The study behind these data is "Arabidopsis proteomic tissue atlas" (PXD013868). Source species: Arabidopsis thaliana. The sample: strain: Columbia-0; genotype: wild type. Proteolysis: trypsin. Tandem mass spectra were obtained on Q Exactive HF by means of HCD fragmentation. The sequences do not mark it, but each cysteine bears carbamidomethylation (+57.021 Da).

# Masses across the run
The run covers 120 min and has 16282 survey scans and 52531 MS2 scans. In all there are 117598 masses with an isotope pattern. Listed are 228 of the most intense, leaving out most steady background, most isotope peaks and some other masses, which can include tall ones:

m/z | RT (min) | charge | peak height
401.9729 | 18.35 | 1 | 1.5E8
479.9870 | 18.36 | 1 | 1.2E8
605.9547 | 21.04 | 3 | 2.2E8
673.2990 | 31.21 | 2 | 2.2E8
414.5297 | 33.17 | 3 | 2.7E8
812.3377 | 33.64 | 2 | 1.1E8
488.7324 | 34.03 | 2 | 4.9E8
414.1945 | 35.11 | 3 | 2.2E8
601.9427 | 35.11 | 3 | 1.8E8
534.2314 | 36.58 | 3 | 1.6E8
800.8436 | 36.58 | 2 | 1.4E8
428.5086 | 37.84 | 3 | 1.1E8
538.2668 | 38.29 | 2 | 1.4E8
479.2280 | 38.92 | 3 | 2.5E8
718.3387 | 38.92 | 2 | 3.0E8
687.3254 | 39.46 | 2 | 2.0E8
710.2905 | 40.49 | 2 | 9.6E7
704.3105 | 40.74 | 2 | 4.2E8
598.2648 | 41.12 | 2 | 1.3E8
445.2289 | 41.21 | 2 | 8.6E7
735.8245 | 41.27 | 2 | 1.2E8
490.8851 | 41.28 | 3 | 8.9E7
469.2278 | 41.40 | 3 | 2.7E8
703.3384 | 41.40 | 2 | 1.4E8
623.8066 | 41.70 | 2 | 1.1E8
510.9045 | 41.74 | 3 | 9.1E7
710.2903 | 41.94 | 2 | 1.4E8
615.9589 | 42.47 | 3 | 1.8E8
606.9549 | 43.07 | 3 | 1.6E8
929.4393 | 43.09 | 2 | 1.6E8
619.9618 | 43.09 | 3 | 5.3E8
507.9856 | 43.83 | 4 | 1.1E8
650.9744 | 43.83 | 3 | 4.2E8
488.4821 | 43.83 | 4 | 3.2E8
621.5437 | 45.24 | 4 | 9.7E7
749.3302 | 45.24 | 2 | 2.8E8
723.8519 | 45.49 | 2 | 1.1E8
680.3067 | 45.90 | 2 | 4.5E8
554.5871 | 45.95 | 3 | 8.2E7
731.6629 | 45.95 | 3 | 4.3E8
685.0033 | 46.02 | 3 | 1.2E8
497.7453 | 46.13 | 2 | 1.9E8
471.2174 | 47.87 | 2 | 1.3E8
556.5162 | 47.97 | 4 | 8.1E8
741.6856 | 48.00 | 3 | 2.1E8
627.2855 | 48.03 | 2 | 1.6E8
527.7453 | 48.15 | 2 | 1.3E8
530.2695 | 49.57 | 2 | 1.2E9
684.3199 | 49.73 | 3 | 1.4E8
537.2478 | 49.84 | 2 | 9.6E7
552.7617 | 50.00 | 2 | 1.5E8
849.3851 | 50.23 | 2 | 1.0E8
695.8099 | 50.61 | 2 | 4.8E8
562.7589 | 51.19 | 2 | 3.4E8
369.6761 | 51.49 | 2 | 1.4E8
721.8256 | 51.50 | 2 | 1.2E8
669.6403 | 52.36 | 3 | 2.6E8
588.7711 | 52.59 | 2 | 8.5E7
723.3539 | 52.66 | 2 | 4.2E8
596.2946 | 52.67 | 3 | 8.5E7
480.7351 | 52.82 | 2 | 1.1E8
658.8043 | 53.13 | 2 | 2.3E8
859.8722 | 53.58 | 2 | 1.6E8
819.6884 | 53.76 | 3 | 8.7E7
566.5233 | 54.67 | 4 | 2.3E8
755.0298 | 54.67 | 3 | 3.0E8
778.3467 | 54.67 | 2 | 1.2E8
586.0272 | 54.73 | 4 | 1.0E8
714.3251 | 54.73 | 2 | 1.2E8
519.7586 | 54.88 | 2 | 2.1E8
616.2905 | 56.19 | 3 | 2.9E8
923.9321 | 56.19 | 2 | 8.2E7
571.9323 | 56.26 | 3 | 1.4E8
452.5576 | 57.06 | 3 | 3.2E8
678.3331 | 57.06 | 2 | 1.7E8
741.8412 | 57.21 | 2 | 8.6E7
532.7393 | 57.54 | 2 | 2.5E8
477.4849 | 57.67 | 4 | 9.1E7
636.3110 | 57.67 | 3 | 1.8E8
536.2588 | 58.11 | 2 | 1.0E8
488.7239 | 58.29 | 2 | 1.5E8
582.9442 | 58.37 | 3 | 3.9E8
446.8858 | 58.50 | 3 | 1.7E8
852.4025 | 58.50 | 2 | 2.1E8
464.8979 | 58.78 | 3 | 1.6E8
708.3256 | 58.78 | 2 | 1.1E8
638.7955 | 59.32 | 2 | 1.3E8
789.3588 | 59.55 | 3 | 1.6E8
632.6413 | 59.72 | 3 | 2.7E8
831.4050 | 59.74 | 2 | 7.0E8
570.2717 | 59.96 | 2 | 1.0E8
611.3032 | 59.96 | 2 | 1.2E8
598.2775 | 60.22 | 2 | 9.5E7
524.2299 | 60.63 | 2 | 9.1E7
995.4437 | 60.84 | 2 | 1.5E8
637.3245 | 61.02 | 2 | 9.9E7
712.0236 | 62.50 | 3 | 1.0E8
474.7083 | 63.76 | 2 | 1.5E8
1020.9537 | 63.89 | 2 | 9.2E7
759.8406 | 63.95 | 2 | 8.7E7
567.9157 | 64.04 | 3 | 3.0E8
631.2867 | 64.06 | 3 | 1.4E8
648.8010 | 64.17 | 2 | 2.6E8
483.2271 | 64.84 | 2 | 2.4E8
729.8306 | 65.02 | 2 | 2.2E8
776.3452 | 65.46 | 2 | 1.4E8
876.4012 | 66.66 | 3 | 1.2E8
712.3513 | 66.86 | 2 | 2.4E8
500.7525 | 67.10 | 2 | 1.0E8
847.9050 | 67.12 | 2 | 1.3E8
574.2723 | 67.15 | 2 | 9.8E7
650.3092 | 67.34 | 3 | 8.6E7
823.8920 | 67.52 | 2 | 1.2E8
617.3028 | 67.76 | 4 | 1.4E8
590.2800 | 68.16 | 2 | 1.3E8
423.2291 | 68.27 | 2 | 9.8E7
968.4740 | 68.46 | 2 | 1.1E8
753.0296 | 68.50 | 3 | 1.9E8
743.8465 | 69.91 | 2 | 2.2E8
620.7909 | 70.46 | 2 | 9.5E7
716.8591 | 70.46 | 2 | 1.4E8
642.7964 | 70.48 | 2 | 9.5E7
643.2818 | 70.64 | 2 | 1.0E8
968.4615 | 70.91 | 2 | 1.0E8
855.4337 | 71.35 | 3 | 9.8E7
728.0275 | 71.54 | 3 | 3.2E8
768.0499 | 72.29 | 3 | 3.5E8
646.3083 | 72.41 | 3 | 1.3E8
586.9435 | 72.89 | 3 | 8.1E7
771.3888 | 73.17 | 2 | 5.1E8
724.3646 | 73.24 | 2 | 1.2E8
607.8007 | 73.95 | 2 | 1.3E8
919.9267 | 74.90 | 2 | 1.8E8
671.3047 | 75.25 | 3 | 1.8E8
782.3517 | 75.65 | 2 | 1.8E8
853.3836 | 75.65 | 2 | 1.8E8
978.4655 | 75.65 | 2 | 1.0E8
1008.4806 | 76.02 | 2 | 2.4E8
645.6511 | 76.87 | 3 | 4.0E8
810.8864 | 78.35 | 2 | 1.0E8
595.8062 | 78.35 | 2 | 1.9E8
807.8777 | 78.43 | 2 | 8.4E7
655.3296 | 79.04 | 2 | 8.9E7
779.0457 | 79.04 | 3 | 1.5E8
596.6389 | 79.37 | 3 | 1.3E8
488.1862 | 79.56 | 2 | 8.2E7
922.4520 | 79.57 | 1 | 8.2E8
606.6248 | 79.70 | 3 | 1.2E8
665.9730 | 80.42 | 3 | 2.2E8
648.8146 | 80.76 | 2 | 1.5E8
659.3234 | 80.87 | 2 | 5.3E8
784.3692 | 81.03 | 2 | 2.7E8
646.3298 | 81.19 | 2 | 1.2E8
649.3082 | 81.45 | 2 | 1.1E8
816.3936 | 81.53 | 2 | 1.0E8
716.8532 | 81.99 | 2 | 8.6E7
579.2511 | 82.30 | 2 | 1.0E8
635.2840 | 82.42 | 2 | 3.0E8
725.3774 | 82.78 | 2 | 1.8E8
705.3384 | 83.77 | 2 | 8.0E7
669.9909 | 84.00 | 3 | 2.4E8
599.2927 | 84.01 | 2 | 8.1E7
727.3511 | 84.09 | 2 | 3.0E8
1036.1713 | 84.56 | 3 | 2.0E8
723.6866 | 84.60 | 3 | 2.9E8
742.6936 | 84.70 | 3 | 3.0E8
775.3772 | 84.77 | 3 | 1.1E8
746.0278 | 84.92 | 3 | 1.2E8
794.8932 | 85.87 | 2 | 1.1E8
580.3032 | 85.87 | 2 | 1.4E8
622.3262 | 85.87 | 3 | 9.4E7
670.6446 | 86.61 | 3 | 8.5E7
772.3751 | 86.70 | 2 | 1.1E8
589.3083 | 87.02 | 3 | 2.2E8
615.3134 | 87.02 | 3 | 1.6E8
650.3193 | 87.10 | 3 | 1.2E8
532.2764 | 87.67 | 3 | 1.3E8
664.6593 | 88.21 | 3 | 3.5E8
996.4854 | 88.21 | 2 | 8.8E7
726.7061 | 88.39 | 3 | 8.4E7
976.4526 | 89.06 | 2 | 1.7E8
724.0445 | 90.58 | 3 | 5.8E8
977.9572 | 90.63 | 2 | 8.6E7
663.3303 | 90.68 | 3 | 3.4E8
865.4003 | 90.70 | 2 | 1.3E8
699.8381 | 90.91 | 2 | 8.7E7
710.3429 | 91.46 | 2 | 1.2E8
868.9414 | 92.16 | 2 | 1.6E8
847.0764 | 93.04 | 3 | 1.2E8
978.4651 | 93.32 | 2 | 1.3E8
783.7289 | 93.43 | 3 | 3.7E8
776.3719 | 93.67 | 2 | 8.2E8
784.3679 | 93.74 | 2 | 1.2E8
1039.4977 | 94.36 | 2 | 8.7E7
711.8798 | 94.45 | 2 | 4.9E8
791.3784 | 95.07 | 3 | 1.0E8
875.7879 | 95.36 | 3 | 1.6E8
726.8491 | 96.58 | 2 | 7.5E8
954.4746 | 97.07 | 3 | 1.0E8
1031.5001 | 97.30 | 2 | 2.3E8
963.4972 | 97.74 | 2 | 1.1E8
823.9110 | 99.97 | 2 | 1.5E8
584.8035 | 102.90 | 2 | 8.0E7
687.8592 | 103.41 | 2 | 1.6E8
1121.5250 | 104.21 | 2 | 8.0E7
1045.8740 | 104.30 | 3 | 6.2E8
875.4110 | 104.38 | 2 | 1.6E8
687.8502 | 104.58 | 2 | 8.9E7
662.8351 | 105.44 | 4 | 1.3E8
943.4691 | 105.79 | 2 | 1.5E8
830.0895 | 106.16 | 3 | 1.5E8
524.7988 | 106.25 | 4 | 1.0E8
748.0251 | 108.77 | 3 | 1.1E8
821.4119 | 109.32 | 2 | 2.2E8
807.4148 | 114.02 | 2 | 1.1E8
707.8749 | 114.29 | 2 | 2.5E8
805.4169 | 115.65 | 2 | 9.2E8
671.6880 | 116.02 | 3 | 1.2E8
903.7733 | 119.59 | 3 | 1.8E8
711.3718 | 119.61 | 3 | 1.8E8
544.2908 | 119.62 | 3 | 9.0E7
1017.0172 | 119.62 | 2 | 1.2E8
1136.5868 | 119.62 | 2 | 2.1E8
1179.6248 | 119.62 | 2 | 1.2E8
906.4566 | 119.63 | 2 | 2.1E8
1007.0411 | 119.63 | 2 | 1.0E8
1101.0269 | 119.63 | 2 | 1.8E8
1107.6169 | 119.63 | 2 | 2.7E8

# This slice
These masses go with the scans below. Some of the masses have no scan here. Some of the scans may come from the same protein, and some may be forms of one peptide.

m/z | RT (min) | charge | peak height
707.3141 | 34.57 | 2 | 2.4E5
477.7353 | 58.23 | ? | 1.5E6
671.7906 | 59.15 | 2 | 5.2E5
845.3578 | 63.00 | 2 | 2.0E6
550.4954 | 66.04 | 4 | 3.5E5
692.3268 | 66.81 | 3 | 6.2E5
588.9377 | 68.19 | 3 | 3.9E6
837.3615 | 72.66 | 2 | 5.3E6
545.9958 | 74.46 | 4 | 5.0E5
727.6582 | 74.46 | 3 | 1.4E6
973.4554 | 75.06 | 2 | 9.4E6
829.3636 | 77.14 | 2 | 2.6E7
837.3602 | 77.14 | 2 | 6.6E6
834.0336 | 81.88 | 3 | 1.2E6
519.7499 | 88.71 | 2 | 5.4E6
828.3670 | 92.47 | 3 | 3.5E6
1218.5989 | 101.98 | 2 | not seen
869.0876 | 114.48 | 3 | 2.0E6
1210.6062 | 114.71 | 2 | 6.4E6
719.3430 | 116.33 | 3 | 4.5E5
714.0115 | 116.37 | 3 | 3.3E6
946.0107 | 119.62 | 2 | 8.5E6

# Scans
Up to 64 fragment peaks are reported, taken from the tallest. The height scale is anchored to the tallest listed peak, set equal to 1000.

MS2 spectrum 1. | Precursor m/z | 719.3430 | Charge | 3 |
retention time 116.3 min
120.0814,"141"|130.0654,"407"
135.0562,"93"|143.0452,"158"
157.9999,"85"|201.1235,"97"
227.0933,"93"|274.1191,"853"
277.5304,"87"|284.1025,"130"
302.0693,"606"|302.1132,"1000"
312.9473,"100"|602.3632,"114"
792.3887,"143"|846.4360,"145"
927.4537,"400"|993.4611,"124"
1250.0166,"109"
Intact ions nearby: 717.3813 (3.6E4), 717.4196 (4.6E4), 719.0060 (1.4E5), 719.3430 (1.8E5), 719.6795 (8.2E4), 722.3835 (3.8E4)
Interpretation: DWTGLNFQSIM[Oxidation]DEADKIR via the M+1 peak (confidence 60%)
Protein: Peptidyl-prolyl cis-trans isomerase PASTICCINO1 (PAS1, Q7DMA9), if the peptide is right
Identified fragments:
- 602.3632: y5+
- 846.4360: y7+
- 993.4611: y8+
- 927.4537: y16++
- 302.1132: b2+
- 284.1025: b2-H2O+
- 274.1191: a2+
- 201.1235: int SI
- 120.0814: imm(F)

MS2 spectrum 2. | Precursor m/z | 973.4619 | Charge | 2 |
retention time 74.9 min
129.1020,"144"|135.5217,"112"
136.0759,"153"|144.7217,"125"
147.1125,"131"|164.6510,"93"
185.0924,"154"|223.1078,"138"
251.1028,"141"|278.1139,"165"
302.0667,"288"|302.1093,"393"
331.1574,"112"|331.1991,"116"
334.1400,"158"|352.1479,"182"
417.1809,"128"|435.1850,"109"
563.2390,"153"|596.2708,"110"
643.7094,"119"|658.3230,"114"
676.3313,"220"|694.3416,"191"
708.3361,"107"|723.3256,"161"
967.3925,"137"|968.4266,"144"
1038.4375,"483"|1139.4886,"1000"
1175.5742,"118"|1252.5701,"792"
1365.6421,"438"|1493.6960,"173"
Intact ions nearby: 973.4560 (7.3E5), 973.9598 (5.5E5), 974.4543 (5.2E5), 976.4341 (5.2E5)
Interpretation: SYTTQLITAEDGNEFEK (confidence 90%)
Protein: hypothetical protein (AT9943_LOCUS1658, A0A7G2DWH1)
Identified fragments:
- 147.1125: y1+
- 723.3256: y6+
- 967.3925: y8+
- 1038.4375: y9+
- 1139.4886: y10+
- 1252.5701: y11+
- 1365.6421: y12+
- 1493.6960: y13+
- 251.1028: b2+
- 352.1479: b3+
- 694.3416: b6+
- 129.1020: y1-H2O+
- 334.1400: b3-H2O+
- 435.1850: b4-H2O+
- 563.2390: b5-H2O+
- 676.3313: b6-H2O+
- 223.1078: a2+
- 136.0759: imm(Y)

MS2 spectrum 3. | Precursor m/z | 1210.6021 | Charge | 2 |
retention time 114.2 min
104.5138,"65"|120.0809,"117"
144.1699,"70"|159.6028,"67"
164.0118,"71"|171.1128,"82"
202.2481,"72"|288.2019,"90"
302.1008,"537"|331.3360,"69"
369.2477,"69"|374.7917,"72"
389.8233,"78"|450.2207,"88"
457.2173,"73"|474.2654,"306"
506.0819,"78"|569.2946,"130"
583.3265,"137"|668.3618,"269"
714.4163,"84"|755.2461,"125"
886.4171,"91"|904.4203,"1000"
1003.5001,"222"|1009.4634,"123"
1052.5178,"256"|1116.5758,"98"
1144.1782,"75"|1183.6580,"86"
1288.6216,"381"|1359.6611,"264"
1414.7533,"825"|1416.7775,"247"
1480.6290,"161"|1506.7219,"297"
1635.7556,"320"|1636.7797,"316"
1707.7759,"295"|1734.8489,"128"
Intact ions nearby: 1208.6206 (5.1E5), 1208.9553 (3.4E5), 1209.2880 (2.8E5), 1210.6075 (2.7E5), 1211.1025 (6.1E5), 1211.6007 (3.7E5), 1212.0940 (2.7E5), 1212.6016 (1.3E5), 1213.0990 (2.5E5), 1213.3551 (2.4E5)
Interpretation: LGSEVTVVEFAGDIVPSMDGEIR (confidence 99%)
Protein: Dihydrolipoyl dehydrogenase 1, mitochondrial (LPD1, Q9M5K3)
Identified fragments:
- 288.2019: y2+
- 474.2654: y4+
- 904.4203: y8+
- 1003.5001: y9+
- 1116.5758: y10+
- 1288.6216: y12+
- 1359.6611: y13+
- 1506.7219: y14+
- 1635.7556: y15+
- 1734.8489: y16+
- 171.1128: b2+
- 886.4171: y8-H2O+
- 569.2946: b6-H2O+
- 668.3618: b7-H2O+
- 302.1008: int DGE
- 120.0809: imm(F)

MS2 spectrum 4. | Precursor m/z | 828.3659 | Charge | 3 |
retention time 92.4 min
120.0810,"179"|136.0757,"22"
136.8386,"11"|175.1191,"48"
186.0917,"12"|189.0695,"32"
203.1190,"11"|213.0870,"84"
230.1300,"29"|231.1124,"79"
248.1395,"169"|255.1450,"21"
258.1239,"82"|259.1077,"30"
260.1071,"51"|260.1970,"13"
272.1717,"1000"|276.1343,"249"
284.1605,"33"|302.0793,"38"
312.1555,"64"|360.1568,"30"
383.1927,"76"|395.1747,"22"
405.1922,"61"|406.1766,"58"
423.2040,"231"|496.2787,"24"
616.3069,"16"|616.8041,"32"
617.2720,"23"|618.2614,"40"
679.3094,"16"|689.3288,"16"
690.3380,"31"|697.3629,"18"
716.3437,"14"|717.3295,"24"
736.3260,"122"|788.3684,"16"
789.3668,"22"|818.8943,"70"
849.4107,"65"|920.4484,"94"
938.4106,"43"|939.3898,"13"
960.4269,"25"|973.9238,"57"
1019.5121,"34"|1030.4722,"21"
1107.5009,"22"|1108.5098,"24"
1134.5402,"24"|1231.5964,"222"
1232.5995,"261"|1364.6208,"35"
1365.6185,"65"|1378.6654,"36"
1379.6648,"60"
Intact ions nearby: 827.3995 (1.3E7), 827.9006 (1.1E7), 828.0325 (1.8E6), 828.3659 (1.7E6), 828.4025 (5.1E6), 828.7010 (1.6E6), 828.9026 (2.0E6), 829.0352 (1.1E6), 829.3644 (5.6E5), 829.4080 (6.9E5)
Interpretation: GMAYIAGGEYDDARNDFNMMIK via the M+1 peak (confidence 90%)
Protein: Peptidyl-prolyl cis-trans isomerase PASTICCINO1 (PAS1, Q7DMA9)
Identified fragments:
- 260.1970: y2+
- 938.4106: y16++
- 973.9238: y17++
- 1030.4722: y18++
- 189.0695: b2+
- 260.1071: b3+
- 120.0810: imm(F)
- 136.0757: imm(Y)

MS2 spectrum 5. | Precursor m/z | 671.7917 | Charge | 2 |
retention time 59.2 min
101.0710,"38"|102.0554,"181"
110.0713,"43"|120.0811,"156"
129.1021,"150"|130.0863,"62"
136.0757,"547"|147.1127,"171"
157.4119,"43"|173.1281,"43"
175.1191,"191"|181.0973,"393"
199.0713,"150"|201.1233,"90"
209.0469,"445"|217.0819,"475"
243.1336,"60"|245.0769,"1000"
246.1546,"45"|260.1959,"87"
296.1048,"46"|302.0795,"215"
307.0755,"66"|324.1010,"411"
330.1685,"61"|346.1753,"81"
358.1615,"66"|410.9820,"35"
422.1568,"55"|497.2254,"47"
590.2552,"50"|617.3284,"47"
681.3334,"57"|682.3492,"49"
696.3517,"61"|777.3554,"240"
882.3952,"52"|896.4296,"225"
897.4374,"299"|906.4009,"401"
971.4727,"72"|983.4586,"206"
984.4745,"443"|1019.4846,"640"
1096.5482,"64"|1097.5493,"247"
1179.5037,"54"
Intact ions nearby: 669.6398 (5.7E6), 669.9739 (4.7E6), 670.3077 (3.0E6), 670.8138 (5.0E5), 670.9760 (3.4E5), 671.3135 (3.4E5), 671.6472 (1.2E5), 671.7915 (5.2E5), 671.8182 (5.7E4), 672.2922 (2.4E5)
Interpretation: YCLECEELAR (confidence 99%)
Protein: Ribose-phosphate pyrophosphokinase 4 (PRS4, Q680A5)
Identified fragments:
- 175.1191: y1+
- 246.1546: y2+
- 617.3284: y5+
- 777.3554: y6+
- 906.4009: y7+
- 1019.4846: y8+
- 1179.5037: y9+
- 590.2552: y9++
- 324.1010: b2+
- 296.1048: a2+
- 102.0554: imm(E)
- 136.0757: imm(Y)

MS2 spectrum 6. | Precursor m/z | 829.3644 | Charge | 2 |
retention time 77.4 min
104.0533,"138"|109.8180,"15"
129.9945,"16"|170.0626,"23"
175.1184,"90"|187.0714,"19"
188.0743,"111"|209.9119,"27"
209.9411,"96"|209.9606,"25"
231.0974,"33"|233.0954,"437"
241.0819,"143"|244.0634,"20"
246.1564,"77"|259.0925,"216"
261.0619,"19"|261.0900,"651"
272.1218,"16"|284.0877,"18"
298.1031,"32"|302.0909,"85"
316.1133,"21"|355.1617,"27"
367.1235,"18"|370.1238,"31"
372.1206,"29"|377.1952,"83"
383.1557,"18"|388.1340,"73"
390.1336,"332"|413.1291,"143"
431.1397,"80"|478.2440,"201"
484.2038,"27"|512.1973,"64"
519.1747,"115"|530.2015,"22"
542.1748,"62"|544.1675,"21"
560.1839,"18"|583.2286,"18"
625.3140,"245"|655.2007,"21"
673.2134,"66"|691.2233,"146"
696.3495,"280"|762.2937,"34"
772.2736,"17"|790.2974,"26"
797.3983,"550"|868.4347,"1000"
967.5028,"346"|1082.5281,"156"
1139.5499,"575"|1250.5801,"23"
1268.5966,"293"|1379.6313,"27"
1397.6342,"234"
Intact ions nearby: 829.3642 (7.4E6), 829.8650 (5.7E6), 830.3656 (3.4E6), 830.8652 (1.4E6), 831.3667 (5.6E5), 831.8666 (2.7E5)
Interpretation: MEEEGDVATAFTMAR (confidence 99%)
Protein: Ribose-phosphate pyrophosphokinase 4 (PRS4, Q680A5)
Identified fragments:
- 175.1184: y1+
- 246.1564: y2+
- 377.1952: y3+
- 478.2440: y4+
- 625.3140: y5+
- 696.3495: y6+
- 797.3983: y7+
- 868.4347: y8+
- 967.5028: y9+
- 1082.5281: y10+
- 1139.5499: y11+
- 1268.5966: y12+
- 1397.6342: y13+
- 261.0900: b2+
- 390.1336: b3+
- 519.1747: b4+
- 691.2233: b6+
- 790.2974: b7+
- 1250.5801: y12-H2O+
- 1379.6313: y13-H2O+
- 372.1206: b3-H2O+
- 673.2134: b6-H2O+
- 233.0954: a2+
- 762.2937: a7+
- 187.0714: int EG
- 231.0974: int EE-CO
- 241.0819: int EE-H2O
- 259.0925: int EE
- 272.1218: int GDV
- 298.1031: int EEG-H2O
- 316.1133: int EEG
- 370.1238: int EEE-H2O
- 388.1340: int EEE
- 431.1397: int EEGD
- 104.0533: imm(M)

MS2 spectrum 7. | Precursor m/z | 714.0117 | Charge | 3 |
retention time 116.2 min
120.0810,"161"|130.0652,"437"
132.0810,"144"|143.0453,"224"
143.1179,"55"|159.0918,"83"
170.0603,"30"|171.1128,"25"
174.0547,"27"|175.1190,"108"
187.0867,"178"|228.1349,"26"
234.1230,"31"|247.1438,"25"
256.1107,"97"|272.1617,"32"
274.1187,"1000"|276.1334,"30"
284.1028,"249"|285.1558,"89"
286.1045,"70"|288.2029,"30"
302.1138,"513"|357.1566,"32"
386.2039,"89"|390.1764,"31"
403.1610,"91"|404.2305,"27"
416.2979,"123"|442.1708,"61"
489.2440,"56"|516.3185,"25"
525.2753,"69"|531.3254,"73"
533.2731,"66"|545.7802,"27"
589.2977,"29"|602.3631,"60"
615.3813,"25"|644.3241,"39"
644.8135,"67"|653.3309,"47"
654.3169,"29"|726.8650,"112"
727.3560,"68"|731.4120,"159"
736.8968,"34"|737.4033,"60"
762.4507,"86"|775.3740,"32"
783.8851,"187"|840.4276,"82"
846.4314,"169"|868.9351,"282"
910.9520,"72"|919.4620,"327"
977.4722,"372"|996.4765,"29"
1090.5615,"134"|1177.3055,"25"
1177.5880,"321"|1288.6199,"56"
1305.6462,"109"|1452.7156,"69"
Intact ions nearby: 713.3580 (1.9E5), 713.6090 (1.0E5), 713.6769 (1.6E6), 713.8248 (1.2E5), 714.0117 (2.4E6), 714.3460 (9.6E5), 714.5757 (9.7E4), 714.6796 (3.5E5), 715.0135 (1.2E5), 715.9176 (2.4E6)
Interpretation: DWTGLNFQSIMDEADKIR via the M+1 peak (confidence 99%)
Protein: Peptidyl-prolyl cis-trans isomerase PASTICCINO1 (PAS1, Q7DMA9)
Identified fragments:
- 175.1190: y1+
- 288.2029: y2+
- 416.2979: y3+
- 531.3254: y4+
- 602.3631: y5+
- 731.4120: y6+
- 846.4314: y7+
- 977.4722: y8+
- 489.2440: y8++
- 1090.5615: y9+
- 545.7802: y9++
- 1177.5880: y10+
- 589.2977: y10++
- 1305.6462: y11+
- 653.3309: y11++
- 1452.7156: y12+
- 726.8650: y12++
- 783.8851: y13++
- 840.4276: y14++
- 868.9351: y15++
- 919.4620: y16++
- 302.1138: b2+
- 403.1610: b3+
- 1288.6199: y11-NH3+
- 644.3241: y11-H2O++
- 644.8135: y11-NH3++
- 775.3740: y13-NH3++
- 910.9520: y16-NH3++
- 284.1028: b2-H2O+
- 442.1708: b4-H2O+
- 274.1187: a2+
- 143.1179: int GL-CO
- 171.1128: int GL
- 228.1349: int LN
- 272.1617: int TGL
- 276.1334: int FQ
- 285.1558: int GLN
- 386.2039: int TGLN
- 390.1764: int NFQ
- 120.0810: imm(F)
- 159.0918: imm(W)

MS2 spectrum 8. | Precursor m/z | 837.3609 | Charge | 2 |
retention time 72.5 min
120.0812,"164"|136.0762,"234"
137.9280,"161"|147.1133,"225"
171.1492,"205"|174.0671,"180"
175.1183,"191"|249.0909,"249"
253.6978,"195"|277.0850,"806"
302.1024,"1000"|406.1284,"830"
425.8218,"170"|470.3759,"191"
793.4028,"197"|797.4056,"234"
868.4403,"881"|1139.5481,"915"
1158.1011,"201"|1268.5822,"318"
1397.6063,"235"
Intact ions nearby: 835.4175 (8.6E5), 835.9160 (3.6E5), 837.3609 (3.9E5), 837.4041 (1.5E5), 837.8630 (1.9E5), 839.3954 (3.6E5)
Against scan 6, this peptide measures about 15.99 Da heavier. Shared peaks include scan 6's y1+, y7+, y8+, y11+ and y12+. Shifted by that mass: that scan's b2+ to 277.0850, b3+ to 406.1284.
Interpretation: M[Oxidation]EEEGDVATAFTMAR (confidence 90%)
Protein: Ribose-phosphate pyrophosphokinase 4 (PRS4, Q680A5)
Identified fragments:
- 175.1183: y1+
- 797.4056: y7+
- 868.4403: y8+
- 1139.5481: y11+
- 1268.5822: y12+
- 277.0850: b2+
- 406.1284: b3+
- 249.0909: a2+
- 120.0812: imm(F)

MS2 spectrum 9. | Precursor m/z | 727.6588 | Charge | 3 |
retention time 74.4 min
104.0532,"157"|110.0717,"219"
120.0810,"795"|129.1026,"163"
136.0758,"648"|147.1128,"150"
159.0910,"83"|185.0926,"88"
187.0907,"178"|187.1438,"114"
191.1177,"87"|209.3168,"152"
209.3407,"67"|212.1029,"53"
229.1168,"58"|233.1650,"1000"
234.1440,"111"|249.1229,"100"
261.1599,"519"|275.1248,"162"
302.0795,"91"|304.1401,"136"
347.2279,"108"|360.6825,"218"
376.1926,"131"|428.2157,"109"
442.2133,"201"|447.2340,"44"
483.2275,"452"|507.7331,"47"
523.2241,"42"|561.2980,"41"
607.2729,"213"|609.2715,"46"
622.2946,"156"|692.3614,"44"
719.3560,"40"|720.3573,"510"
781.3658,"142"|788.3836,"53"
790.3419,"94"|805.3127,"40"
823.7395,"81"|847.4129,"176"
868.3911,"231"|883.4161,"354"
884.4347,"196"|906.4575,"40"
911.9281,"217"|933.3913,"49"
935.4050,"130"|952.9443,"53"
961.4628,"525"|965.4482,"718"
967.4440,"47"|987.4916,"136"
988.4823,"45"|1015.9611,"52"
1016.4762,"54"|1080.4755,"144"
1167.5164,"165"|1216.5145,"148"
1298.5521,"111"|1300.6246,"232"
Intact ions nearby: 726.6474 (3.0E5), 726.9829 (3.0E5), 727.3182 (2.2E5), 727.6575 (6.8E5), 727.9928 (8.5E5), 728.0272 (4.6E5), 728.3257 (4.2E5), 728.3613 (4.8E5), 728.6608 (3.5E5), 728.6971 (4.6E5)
Interpretation: HHGFQLYMSDPSGNYGGWK (confidence 99%)
Protein: Proteasome subunit alpha type-4-A (PAC1, O81148)
Identified fragments:
- 147.1128: y1+
- 447.2340: y4+
- 781.3658: y7+
- 868.3911: y8+
- 965.4482: y9+
- 483.2275: y9++
- 1080.4755: y10+
- 1167.5164: y11+
- 1298.5521: y12+
- 275.1248: b2+
- 607.2729: b5+
- 304.1401: b5++
- 720.3573: b6+
- 360.6825: b6++
- 883.4161: b7+
- 442.2133: b7++
- 507.7331: b8++
- 1216.5145: b10+
- 129.1026: y1-H2O+
- 692.3614: a6+
- 185.0926: int PS
- 104.0532: imm(M)
- 110.0717: imm(H)
- 120.0810: imm(F)
- 136.0758: imm(Y)
- 159.0910: imm(W)

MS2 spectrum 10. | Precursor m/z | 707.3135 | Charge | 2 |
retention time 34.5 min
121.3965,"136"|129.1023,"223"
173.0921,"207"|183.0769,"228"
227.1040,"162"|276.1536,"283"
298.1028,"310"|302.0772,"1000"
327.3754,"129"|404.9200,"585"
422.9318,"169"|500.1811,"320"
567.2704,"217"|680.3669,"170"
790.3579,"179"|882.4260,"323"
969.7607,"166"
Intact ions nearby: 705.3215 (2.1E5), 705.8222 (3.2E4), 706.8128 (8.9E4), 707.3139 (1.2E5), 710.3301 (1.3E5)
Interpretation: EADTNSDLYQEK via the M+1 peak (confidence 90%)
Protein: 1-phosphatidylinositol-3-phosphate 5-kinase FAB1B (FAB1B, Q9LUM0)
Identified fragments:
- 276.1536: y2+
- 567.2704: y4+
- 680.3669: y5+
- 882.4260: y7+
- 129.1023: y1-H2O+
- 183.0769: b2-H2O+
- 298.1028: b3-H2O+
- 173.0921: a2+

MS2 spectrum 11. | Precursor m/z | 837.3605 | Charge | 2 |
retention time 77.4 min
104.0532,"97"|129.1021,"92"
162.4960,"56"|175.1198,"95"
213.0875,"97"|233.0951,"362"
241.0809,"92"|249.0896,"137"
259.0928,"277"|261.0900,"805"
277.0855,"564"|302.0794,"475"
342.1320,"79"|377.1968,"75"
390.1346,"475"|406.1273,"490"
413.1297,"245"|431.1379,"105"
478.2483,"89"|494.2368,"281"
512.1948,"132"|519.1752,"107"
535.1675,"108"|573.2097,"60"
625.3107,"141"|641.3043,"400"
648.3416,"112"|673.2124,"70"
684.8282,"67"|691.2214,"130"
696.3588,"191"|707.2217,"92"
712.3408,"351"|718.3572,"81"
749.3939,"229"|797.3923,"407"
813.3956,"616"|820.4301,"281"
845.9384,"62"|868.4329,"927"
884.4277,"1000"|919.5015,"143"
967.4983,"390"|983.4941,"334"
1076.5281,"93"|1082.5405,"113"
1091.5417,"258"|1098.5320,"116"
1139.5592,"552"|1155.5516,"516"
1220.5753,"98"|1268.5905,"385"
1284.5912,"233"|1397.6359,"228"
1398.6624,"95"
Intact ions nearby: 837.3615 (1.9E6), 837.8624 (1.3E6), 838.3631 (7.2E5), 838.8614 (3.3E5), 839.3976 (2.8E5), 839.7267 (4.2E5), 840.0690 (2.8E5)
Compared with scan 6, the neutral mass is about 15.99 Da heavier. The peaks in common include scan 6's b2+, b3+, b4+, b6+ and y1+. Moved by the same mass: scan 6's y4+ to 494.2368, y5+ to 641.3043, y6+ to 712.3408, y7+ to 813.3956, y8+ to 884.4277.
Interpretation: MEEEGDVATAFTM[Oxidation]AR (confidence 85%); else M[Oxidation]EEEGDVATAFTMAR (confidence 10%)
The site of the modification is ambiguous.
Protein: Ribose-phosphate pyrophosphokinase 4 (PRS4, Q680A5)
Identified fragments, taking the likeliest candidate:
- 175.1198: y1+
- 494.2368: y4+
- 641.3043: y5+
- 712.3408: y6+
- 813.3956: y7+
- 884.4277: y8+
- 983.4941: y9+
- 1098.5320: y10+
- 1155.5516: y11+
- 1284.5912: y12+
- 261.0900: b2+
- 390.1346: b3+
- 519.1752: b4+
- 691.2214: b6+
- 648.3416: y6-CH4SO+
- 749.3939: y7-CH4SO+
- 820.4301: y8-CH4SO+
- 919.5015: y9-CH4SO+
- 1091.5417: y11-CH4SO+
- 673.2124: b6-H2O+
- 233.0951: a2+
- 241.0809: int EE-H2O
- 249.0896: int TM[Oxidation]
- 259.0928: int EE
- 431.1379: int EEGD
- 104.0532: imm(M)

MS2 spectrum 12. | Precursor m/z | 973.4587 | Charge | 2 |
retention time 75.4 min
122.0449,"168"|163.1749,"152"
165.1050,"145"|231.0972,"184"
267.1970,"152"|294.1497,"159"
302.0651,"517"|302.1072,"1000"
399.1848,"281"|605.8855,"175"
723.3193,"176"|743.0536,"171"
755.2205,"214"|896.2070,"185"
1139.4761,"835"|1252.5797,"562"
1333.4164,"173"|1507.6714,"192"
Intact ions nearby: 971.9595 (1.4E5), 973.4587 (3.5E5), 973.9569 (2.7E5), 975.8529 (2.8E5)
The same precursor as scan 2. Recurring here: scan 2's y6+, y10+ and y11+.
Interpretation: SYTTQLITAEDGNEFEK (confidence 60%)
Protein: hypothetical protein (AT9943_LOCUS1658, A0A7G2DWH1), if the peptide is right
Identified fragments:
- 723.3193: y6+
- 1139.4761: y10+
- 1252.5797: y11+

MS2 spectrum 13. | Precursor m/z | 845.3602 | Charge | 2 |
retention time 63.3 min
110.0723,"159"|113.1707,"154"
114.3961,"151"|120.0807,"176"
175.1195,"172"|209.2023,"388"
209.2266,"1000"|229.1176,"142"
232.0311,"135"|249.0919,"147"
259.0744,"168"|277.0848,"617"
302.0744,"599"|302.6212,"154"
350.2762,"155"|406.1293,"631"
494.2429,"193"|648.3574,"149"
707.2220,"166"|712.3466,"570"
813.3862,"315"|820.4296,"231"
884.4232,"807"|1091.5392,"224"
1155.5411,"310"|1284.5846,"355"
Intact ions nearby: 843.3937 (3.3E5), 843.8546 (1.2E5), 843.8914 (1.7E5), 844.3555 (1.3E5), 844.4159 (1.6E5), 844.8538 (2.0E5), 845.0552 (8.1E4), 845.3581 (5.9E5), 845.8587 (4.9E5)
Against scan 8, this peptide measures about 16.00 Da heavier. The peaks in common include that scan's b2+, b3+ and y1+. Moved by the same mass: scan 8's y7+ to 813.3862, y8+ to 884.4232, y11+ to 1155.5411, y12+ to 1284.5846.
Interpretation: M[Oxidation]EEEGDVATAFTM[Oxidation]AR (confidence 99%)
Protein: Ribose-phosphate pyrophosphokinase 4 (PRS4, Q680A5)
Identified fragments:
- 175.1195: y1+
- 494.2429: y4+
- 712.3466: y6+
- 813.3862: y7+
- 884.4232: y8+
- 1155.5411: y11+
- 1284.5846: y12+
- 277.0848: b2+
- 406.1293: b3+
- 707.2220: b6+
- 820.4296: y8-CH4SO+
- 259.0744: b2-H2O+
- 249.0919: a2+
- 120.0807: imm(F)

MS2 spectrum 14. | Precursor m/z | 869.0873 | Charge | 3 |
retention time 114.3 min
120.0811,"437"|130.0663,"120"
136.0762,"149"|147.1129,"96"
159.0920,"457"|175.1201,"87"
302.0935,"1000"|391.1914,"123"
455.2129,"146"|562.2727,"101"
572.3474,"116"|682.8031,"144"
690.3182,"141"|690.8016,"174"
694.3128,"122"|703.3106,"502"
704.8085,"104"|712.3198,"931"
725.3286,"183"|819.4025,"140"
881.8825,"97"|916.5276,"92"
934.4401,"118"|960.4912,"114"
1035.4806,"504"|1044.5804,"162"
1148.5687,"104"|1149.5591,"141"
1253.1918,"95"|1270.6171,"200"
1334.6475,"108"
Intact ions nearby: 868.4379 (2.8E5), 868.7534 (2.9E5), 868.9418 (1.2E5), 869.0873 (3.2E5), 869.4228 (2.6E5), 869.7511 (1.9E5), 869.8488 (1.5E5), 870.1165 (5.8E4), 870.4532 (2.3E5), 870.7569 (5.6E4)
Interpretation: KNGLEEAFAYFWITDSCPQTVK via the M+1 peak (confidence 90%)
Protein: Ribose-phosphate pyrophosphokinase 4 (PRS4, Q680A5)
Identified fragments:
- 147.1129: y1+
- 572.3474: y5+
- 819.4025: y7+
- 934.4401: y8+
- 1035.4806: y9+
- 1148.5687: y10+
- 1334.6475: y11+
- 960.4912: b9+
- 562.2727: b10++
- 1270.6171: b11+
- 120.0811: imm(F)
- 136.0762: imm(Y)
- 159.0920: imm(W)

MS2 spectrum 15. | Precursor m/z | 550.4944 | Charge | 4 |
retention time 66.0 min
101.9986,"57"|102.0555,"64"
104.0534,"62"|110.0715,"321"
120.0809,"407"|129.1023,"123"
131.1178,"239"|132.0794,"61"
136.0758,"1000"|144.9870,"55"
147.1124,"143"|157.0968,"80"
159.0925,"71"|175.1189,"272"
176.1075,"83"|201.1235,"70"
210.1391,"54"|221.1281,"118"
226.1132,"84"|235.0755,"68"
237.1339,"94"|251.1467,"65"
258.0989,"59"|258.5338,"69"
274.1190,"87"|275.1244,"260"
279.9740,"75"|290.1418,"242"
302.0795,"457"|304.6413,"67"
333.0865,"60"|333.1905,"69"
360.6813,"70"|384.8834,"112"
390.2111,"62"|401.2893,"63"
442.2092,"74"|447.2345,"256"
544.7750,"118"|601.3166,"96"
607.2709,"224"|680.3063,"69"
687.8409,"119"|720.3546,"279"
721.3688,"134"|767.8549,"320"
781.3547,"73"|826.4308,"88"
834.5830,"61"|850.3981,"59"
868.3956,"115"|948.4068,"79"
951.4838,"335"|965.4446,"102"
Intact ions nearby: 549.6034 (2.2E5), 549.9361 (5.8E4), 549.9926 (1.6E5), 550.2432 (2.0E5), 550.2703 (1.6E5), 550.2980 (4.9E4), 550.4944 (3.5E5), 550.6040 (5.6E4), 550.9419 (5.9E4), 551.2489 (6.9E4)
Interpretation: HHGFQLYM[Oxidation]SDPSGNYGGWK via the M+2 peak (confidence 99%)
Protein: Proteasome subunit alpha type-4-A (PAC1, O81148)
Identified fragments:
- 147.1124: y1+
- 333.1905: y2+
- 390.2111: y3+
- 447.2345: y4+
- 781.3547: y7+
- 868.3956: y8+
- 965.4446: y9+
- 275.1244: b2+
- 607.2709: b5+
- 720.3546: b6+
- 360.6813: b6++
- 442.2092: b7++
- 129.1023: y1-H2O+
- 235.0755: int M[Oxidation]S
- 104.0534: imm(M)
- 110.0715: imm(H)
- 120.0809: imm(F)
- 136.0758: imm(Y)
- 159.0925: imm(W)

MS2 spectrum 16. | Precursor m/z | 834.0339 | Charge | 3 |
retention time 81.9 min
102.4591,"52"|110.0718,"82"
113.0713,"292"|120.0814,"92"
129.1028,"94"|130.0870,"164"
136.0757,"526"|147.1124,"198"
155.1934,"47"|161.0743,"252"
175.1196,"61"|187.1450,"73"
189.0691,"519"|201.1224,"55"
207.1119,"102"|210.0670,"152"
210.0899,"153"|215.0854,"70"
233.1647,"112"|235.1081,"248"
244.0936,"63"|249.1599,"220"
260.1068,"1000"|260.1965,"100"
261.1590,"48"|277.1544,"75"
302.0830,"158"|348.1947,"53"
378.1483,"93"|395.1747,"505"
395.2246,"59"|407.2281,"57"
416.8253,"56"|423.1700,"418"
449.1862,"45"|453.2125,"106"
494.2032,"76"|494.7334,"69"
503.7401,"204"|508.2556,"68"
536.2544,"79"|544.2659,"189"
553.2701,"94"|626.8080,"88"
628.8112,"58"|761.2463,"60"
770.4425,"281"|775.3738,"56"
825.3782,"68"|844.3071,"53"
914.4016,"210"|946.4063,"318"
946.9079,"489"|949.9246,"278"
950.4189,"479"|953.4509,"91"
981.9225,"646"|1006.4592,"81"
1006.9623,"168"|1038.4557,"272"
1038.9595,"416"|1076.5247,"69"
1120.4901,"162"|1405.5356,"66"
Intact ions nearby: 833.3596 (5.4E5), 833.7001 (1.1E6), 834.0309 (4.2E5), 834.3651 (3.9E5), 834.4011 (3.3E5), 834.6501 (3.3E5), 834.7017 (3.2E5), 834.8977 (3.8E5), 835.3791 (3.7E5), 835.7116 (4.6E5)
Interpretation: GMAYIAGGEYDDARNDFNMM[Oxidation]IK via the M+2 peak (confidence 55%); else GMAYIAGGEYDDARNDFNM[Oxidation]MIK via the M+2 peak (confidence 30%)
The site of the modification is ambiguous.
Protein: Peptidyl-prolyl cis-trans isomerase PASTICCINO1 (PAS1, Q7DMA9)
Identified fragments, taking the likeliest candidate:
- 147.1124: y1+
- 260.1965: y2+
- 407.2281: y3+
- 914.4016: y7+
- 946.4063: y16++
- 981.9225: y17++
- 1038.4557: y18++
- 189.0691: b2+
- 260.1068: b3+
- 423.1700: b4+
- 536.2544: b5+
- 129.1028: y1-H2O+
- 130.0870: y1-NH3+
- 949.9246: y17-CH4SO++
- 1006.4592: y18-CH4SO++
- 161.0743: a2+
- 395.1747: a4+
- 508.2556: a5+
- 207.1119: int AY-CO
- 235.1081: int AY
- 244.0936: int GGE
- 249.1599: int YI-CO
- 277.1544: int YI
- 120.0814: imm(F)
- 136.0757: imm(Y)
- 946.9079: y16++ isotope
- 950.4189: y17-CH4SO++ isotope
- 1006.9623: y18-CH4SO++ isotope
- 1038.9595: y18++ isotope

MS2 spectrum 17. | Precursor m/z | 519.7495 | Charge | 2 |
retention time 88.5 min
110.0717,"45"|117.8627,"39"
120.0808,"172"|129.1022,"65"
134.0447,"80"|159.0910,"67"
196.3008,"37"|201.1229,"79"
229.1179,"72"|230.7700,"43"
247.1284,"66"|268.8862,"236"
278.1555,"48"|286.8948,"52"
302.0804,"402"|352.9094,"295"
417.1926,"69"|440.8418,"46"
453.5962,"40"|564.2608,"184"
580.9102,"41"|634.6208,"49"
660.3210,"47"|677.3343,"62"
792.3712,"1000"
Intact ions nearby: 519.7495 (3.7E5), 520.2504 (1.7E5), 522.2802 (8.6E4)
Interpretation: RMEFLDLD (confidence 99%)
Protein: hypothetical protein (AT9943_LOCUS1658, A0A7G2DWH1)
Identified fragments:
- 134.0447: y1+
- 247.1284: y2+
- 417.1926: b3+
- 564.2608: b4+
- 792.3712: b6+
- 229.1179: y2-H2O+
- 660.3210: b5-NH3+
- 120.0808: imm(F)

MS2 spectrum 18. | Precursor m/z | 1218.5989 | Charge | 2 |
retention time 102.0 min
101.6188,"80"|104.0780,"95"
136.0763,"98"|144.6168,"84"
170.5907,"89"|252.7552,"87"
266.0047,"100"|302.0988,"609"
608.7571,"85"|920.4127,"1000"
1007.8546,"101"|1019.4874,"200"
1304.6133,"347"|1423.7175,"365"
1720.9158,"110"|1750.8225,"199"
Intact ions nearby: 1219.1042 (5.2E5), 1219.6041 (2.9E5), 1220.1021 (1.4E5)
Compared with scan 3, this peptide measures about 15.99 Da heavier. Shifted by that mass: scan 3's y8+ to 920.4127, y9+ to 1019.4874, y16+ to 1750.8225.
Interpretation: LGSEVTVVEFAGDIVPSM[Oxidation]DGEIR (confidence 60%)
Protein: Dihydrolipoyl dehydrogenase 1, mitochondrial (LPD1, Q9M5K3), if the peptide is right
Identified fragments:
- 920.4127: y8+
- 1019.4874: y9+
- 1750.8225: y16+
- 1304.6133: b13+
- 302.0988: int DGE

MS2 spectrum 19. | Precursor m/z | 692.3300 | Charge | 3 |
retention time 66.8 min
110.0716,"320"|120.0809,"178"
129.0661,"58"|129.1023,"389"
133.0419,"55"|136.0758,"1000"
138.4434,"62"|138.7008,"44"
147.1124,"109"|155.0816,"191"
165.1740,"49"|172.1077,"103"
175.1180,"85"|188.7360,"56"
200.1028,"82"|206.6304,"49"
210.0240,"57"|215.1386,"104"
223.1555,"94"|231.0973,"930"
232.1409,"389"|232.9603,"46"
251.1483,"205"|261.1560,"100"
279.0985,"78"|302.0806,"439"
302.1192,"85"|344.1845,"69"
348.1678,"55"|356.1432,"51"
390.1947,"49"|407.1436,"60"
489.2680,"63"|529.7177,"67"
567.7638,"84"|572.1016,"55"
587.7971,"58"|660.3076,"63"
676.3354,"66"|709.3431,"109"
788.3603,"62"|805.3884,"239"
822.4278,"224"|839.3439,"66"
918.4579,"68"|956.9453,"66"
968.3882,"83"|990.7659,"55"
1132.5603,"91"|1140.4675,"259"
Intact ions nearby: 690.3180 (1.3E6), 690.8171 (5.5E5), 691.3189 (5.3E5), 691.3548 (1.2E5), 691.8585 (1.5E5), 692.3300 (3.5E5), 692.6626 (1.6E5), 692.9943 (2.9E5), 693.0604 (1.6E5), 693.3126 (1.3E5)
Interpretation: KSYTTQLITAEDGN[Deamidated]EFEK (confidence 80%); else YNANDVHQDVLGCVVENK via the M+1 peak (confidence 5%)
Different peptides fit this precursor.
Protein: hypothetical protein (AT9943_LOCUS1658, A0A7G2DWH1), if the peptide is right
Identified fragments, taking the likeliest candidate:
- 147.1124: y1+
- 839.3439: y7+
- 968.3882: y8+
- 1140.4675: y10+
- 709.3431: b6+
- 822.4278: b7+
- 676.3354: b12++
- 129.1023: y1-H2O+
- 120.0809: imm(F)
- 136.0758: imm(Y)

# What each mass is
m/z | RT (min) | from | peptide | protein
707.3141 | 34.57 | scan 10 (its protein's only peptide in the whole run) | EADTNSDLYQEK via the M+1 peak | FAB1B (rests on one peptide)
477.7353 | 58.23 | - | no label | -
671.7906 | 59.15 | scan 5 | YCLECEELAR | PRS4
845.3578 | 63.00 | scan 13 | M[Oxidation]EEEGDVATAFTM[Oxidation]AR | PRS4
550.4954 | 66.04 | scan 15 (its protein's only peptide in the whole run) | HHGFQLYM[Oxidation]SDPSGNYGGWK via the M+2 peak | PAC1 (rests on one peptide)
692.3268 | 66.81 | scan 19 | KSYTTQLITAEDGN[Deamidated]EFEK (uncertain) | hypothetical protein (A0A7G2DWH1), if the peptide is right
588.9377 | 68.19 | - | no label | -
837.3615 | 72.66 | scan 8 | M[Oxidation]EEEGDVATAFTMAR | PRS4
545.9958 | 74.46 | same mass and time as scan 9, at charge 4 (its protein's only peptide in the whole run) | HHGFQLYMSDPSGNYGGWK | PAC1 (rests on one peptide)
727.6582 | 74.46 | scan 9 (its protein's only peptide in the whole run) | HHGFQLYMSDPSGNYGGWK | PAC1 (rests on one peptide)
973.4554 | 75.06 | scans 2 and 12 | SYTTQLITAEDGNEFEK | hypothetical protein (A0A7G2DWH1)
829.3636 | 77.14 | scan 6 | MEEEGDVATAFTMAR | PRS4
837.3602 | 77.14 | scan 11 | MEEEGDVATAFTM[Oxidation]AR (site uncertain) | PRS4
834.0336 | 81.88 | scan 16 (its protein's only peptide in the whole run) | GMAYIAGGEYDDARNDFNMM[Oxidation]IK via the M+2 peak (site uncertain) | PAS1 (rests on one peptide)
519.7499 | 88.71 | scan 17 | RMEFLDLD | hypothetical protein (A0A7G2DWH1)
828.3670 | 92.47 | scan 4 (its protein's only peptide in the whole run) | GMAYIAGGEYDDARNDFNMMIK via the M+1 peak | PAS1 (rests on one peptide)
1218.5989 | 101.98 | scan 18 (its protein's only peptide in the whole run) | LGSEVTVVEFAGDIVPSM[Oxidation]DGEIR (uncertain) | LPD1, if the peptide is right (rests on one peptide)
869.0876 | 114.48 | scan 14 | KNGLEEAFAYFWITDSCPQTVK via the M+1 peak | PRS4
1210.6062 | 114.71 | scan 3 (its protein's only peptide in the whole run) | LGSEVTVVEFAGDIVPSMDGEIR | LPD1 (rests on one peptide)
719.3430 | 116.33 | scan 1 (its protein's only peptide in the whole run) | DWTGLNFQSIM[Oxidation]DEADKIR via the M+1 peak (uncertain) | PAS1, if the peptide is right (rests on one peptide)
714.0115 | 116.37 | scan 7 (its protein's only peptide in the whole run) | DWTGLNFQSIMDEADKIR via the M+1 peak | PAS1 (rests on one peptide)
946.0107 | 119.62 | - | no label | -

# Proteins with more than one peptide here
- Scans 2 and 17: 2 peptides of hypothetical protein (AT9943_LOCUS1658, A0A7G2DWH1). These scans cover residues 146-162 and 1080-1087 of its 1087 residues. Scans 12 and 19 may belong here too.
- Scans 4, 7 and 16: 2 peptides of Peptidyl-prolyl cis-trans isomerase PASTICCINO1 (PAS1, Q7DMA9). These scans cover residues 387-404 and 490-511 of its 635 residues. Scan 1 may belong here too.
- Scans 5, 6, 8, 11, 13 and 14: 3 peptides of Ribose-phosphate pyrophosphokinase 4 (PRS4, Q680A5). These scans cover residues 32-41, 125-139 and 293-314 of its 337 residues.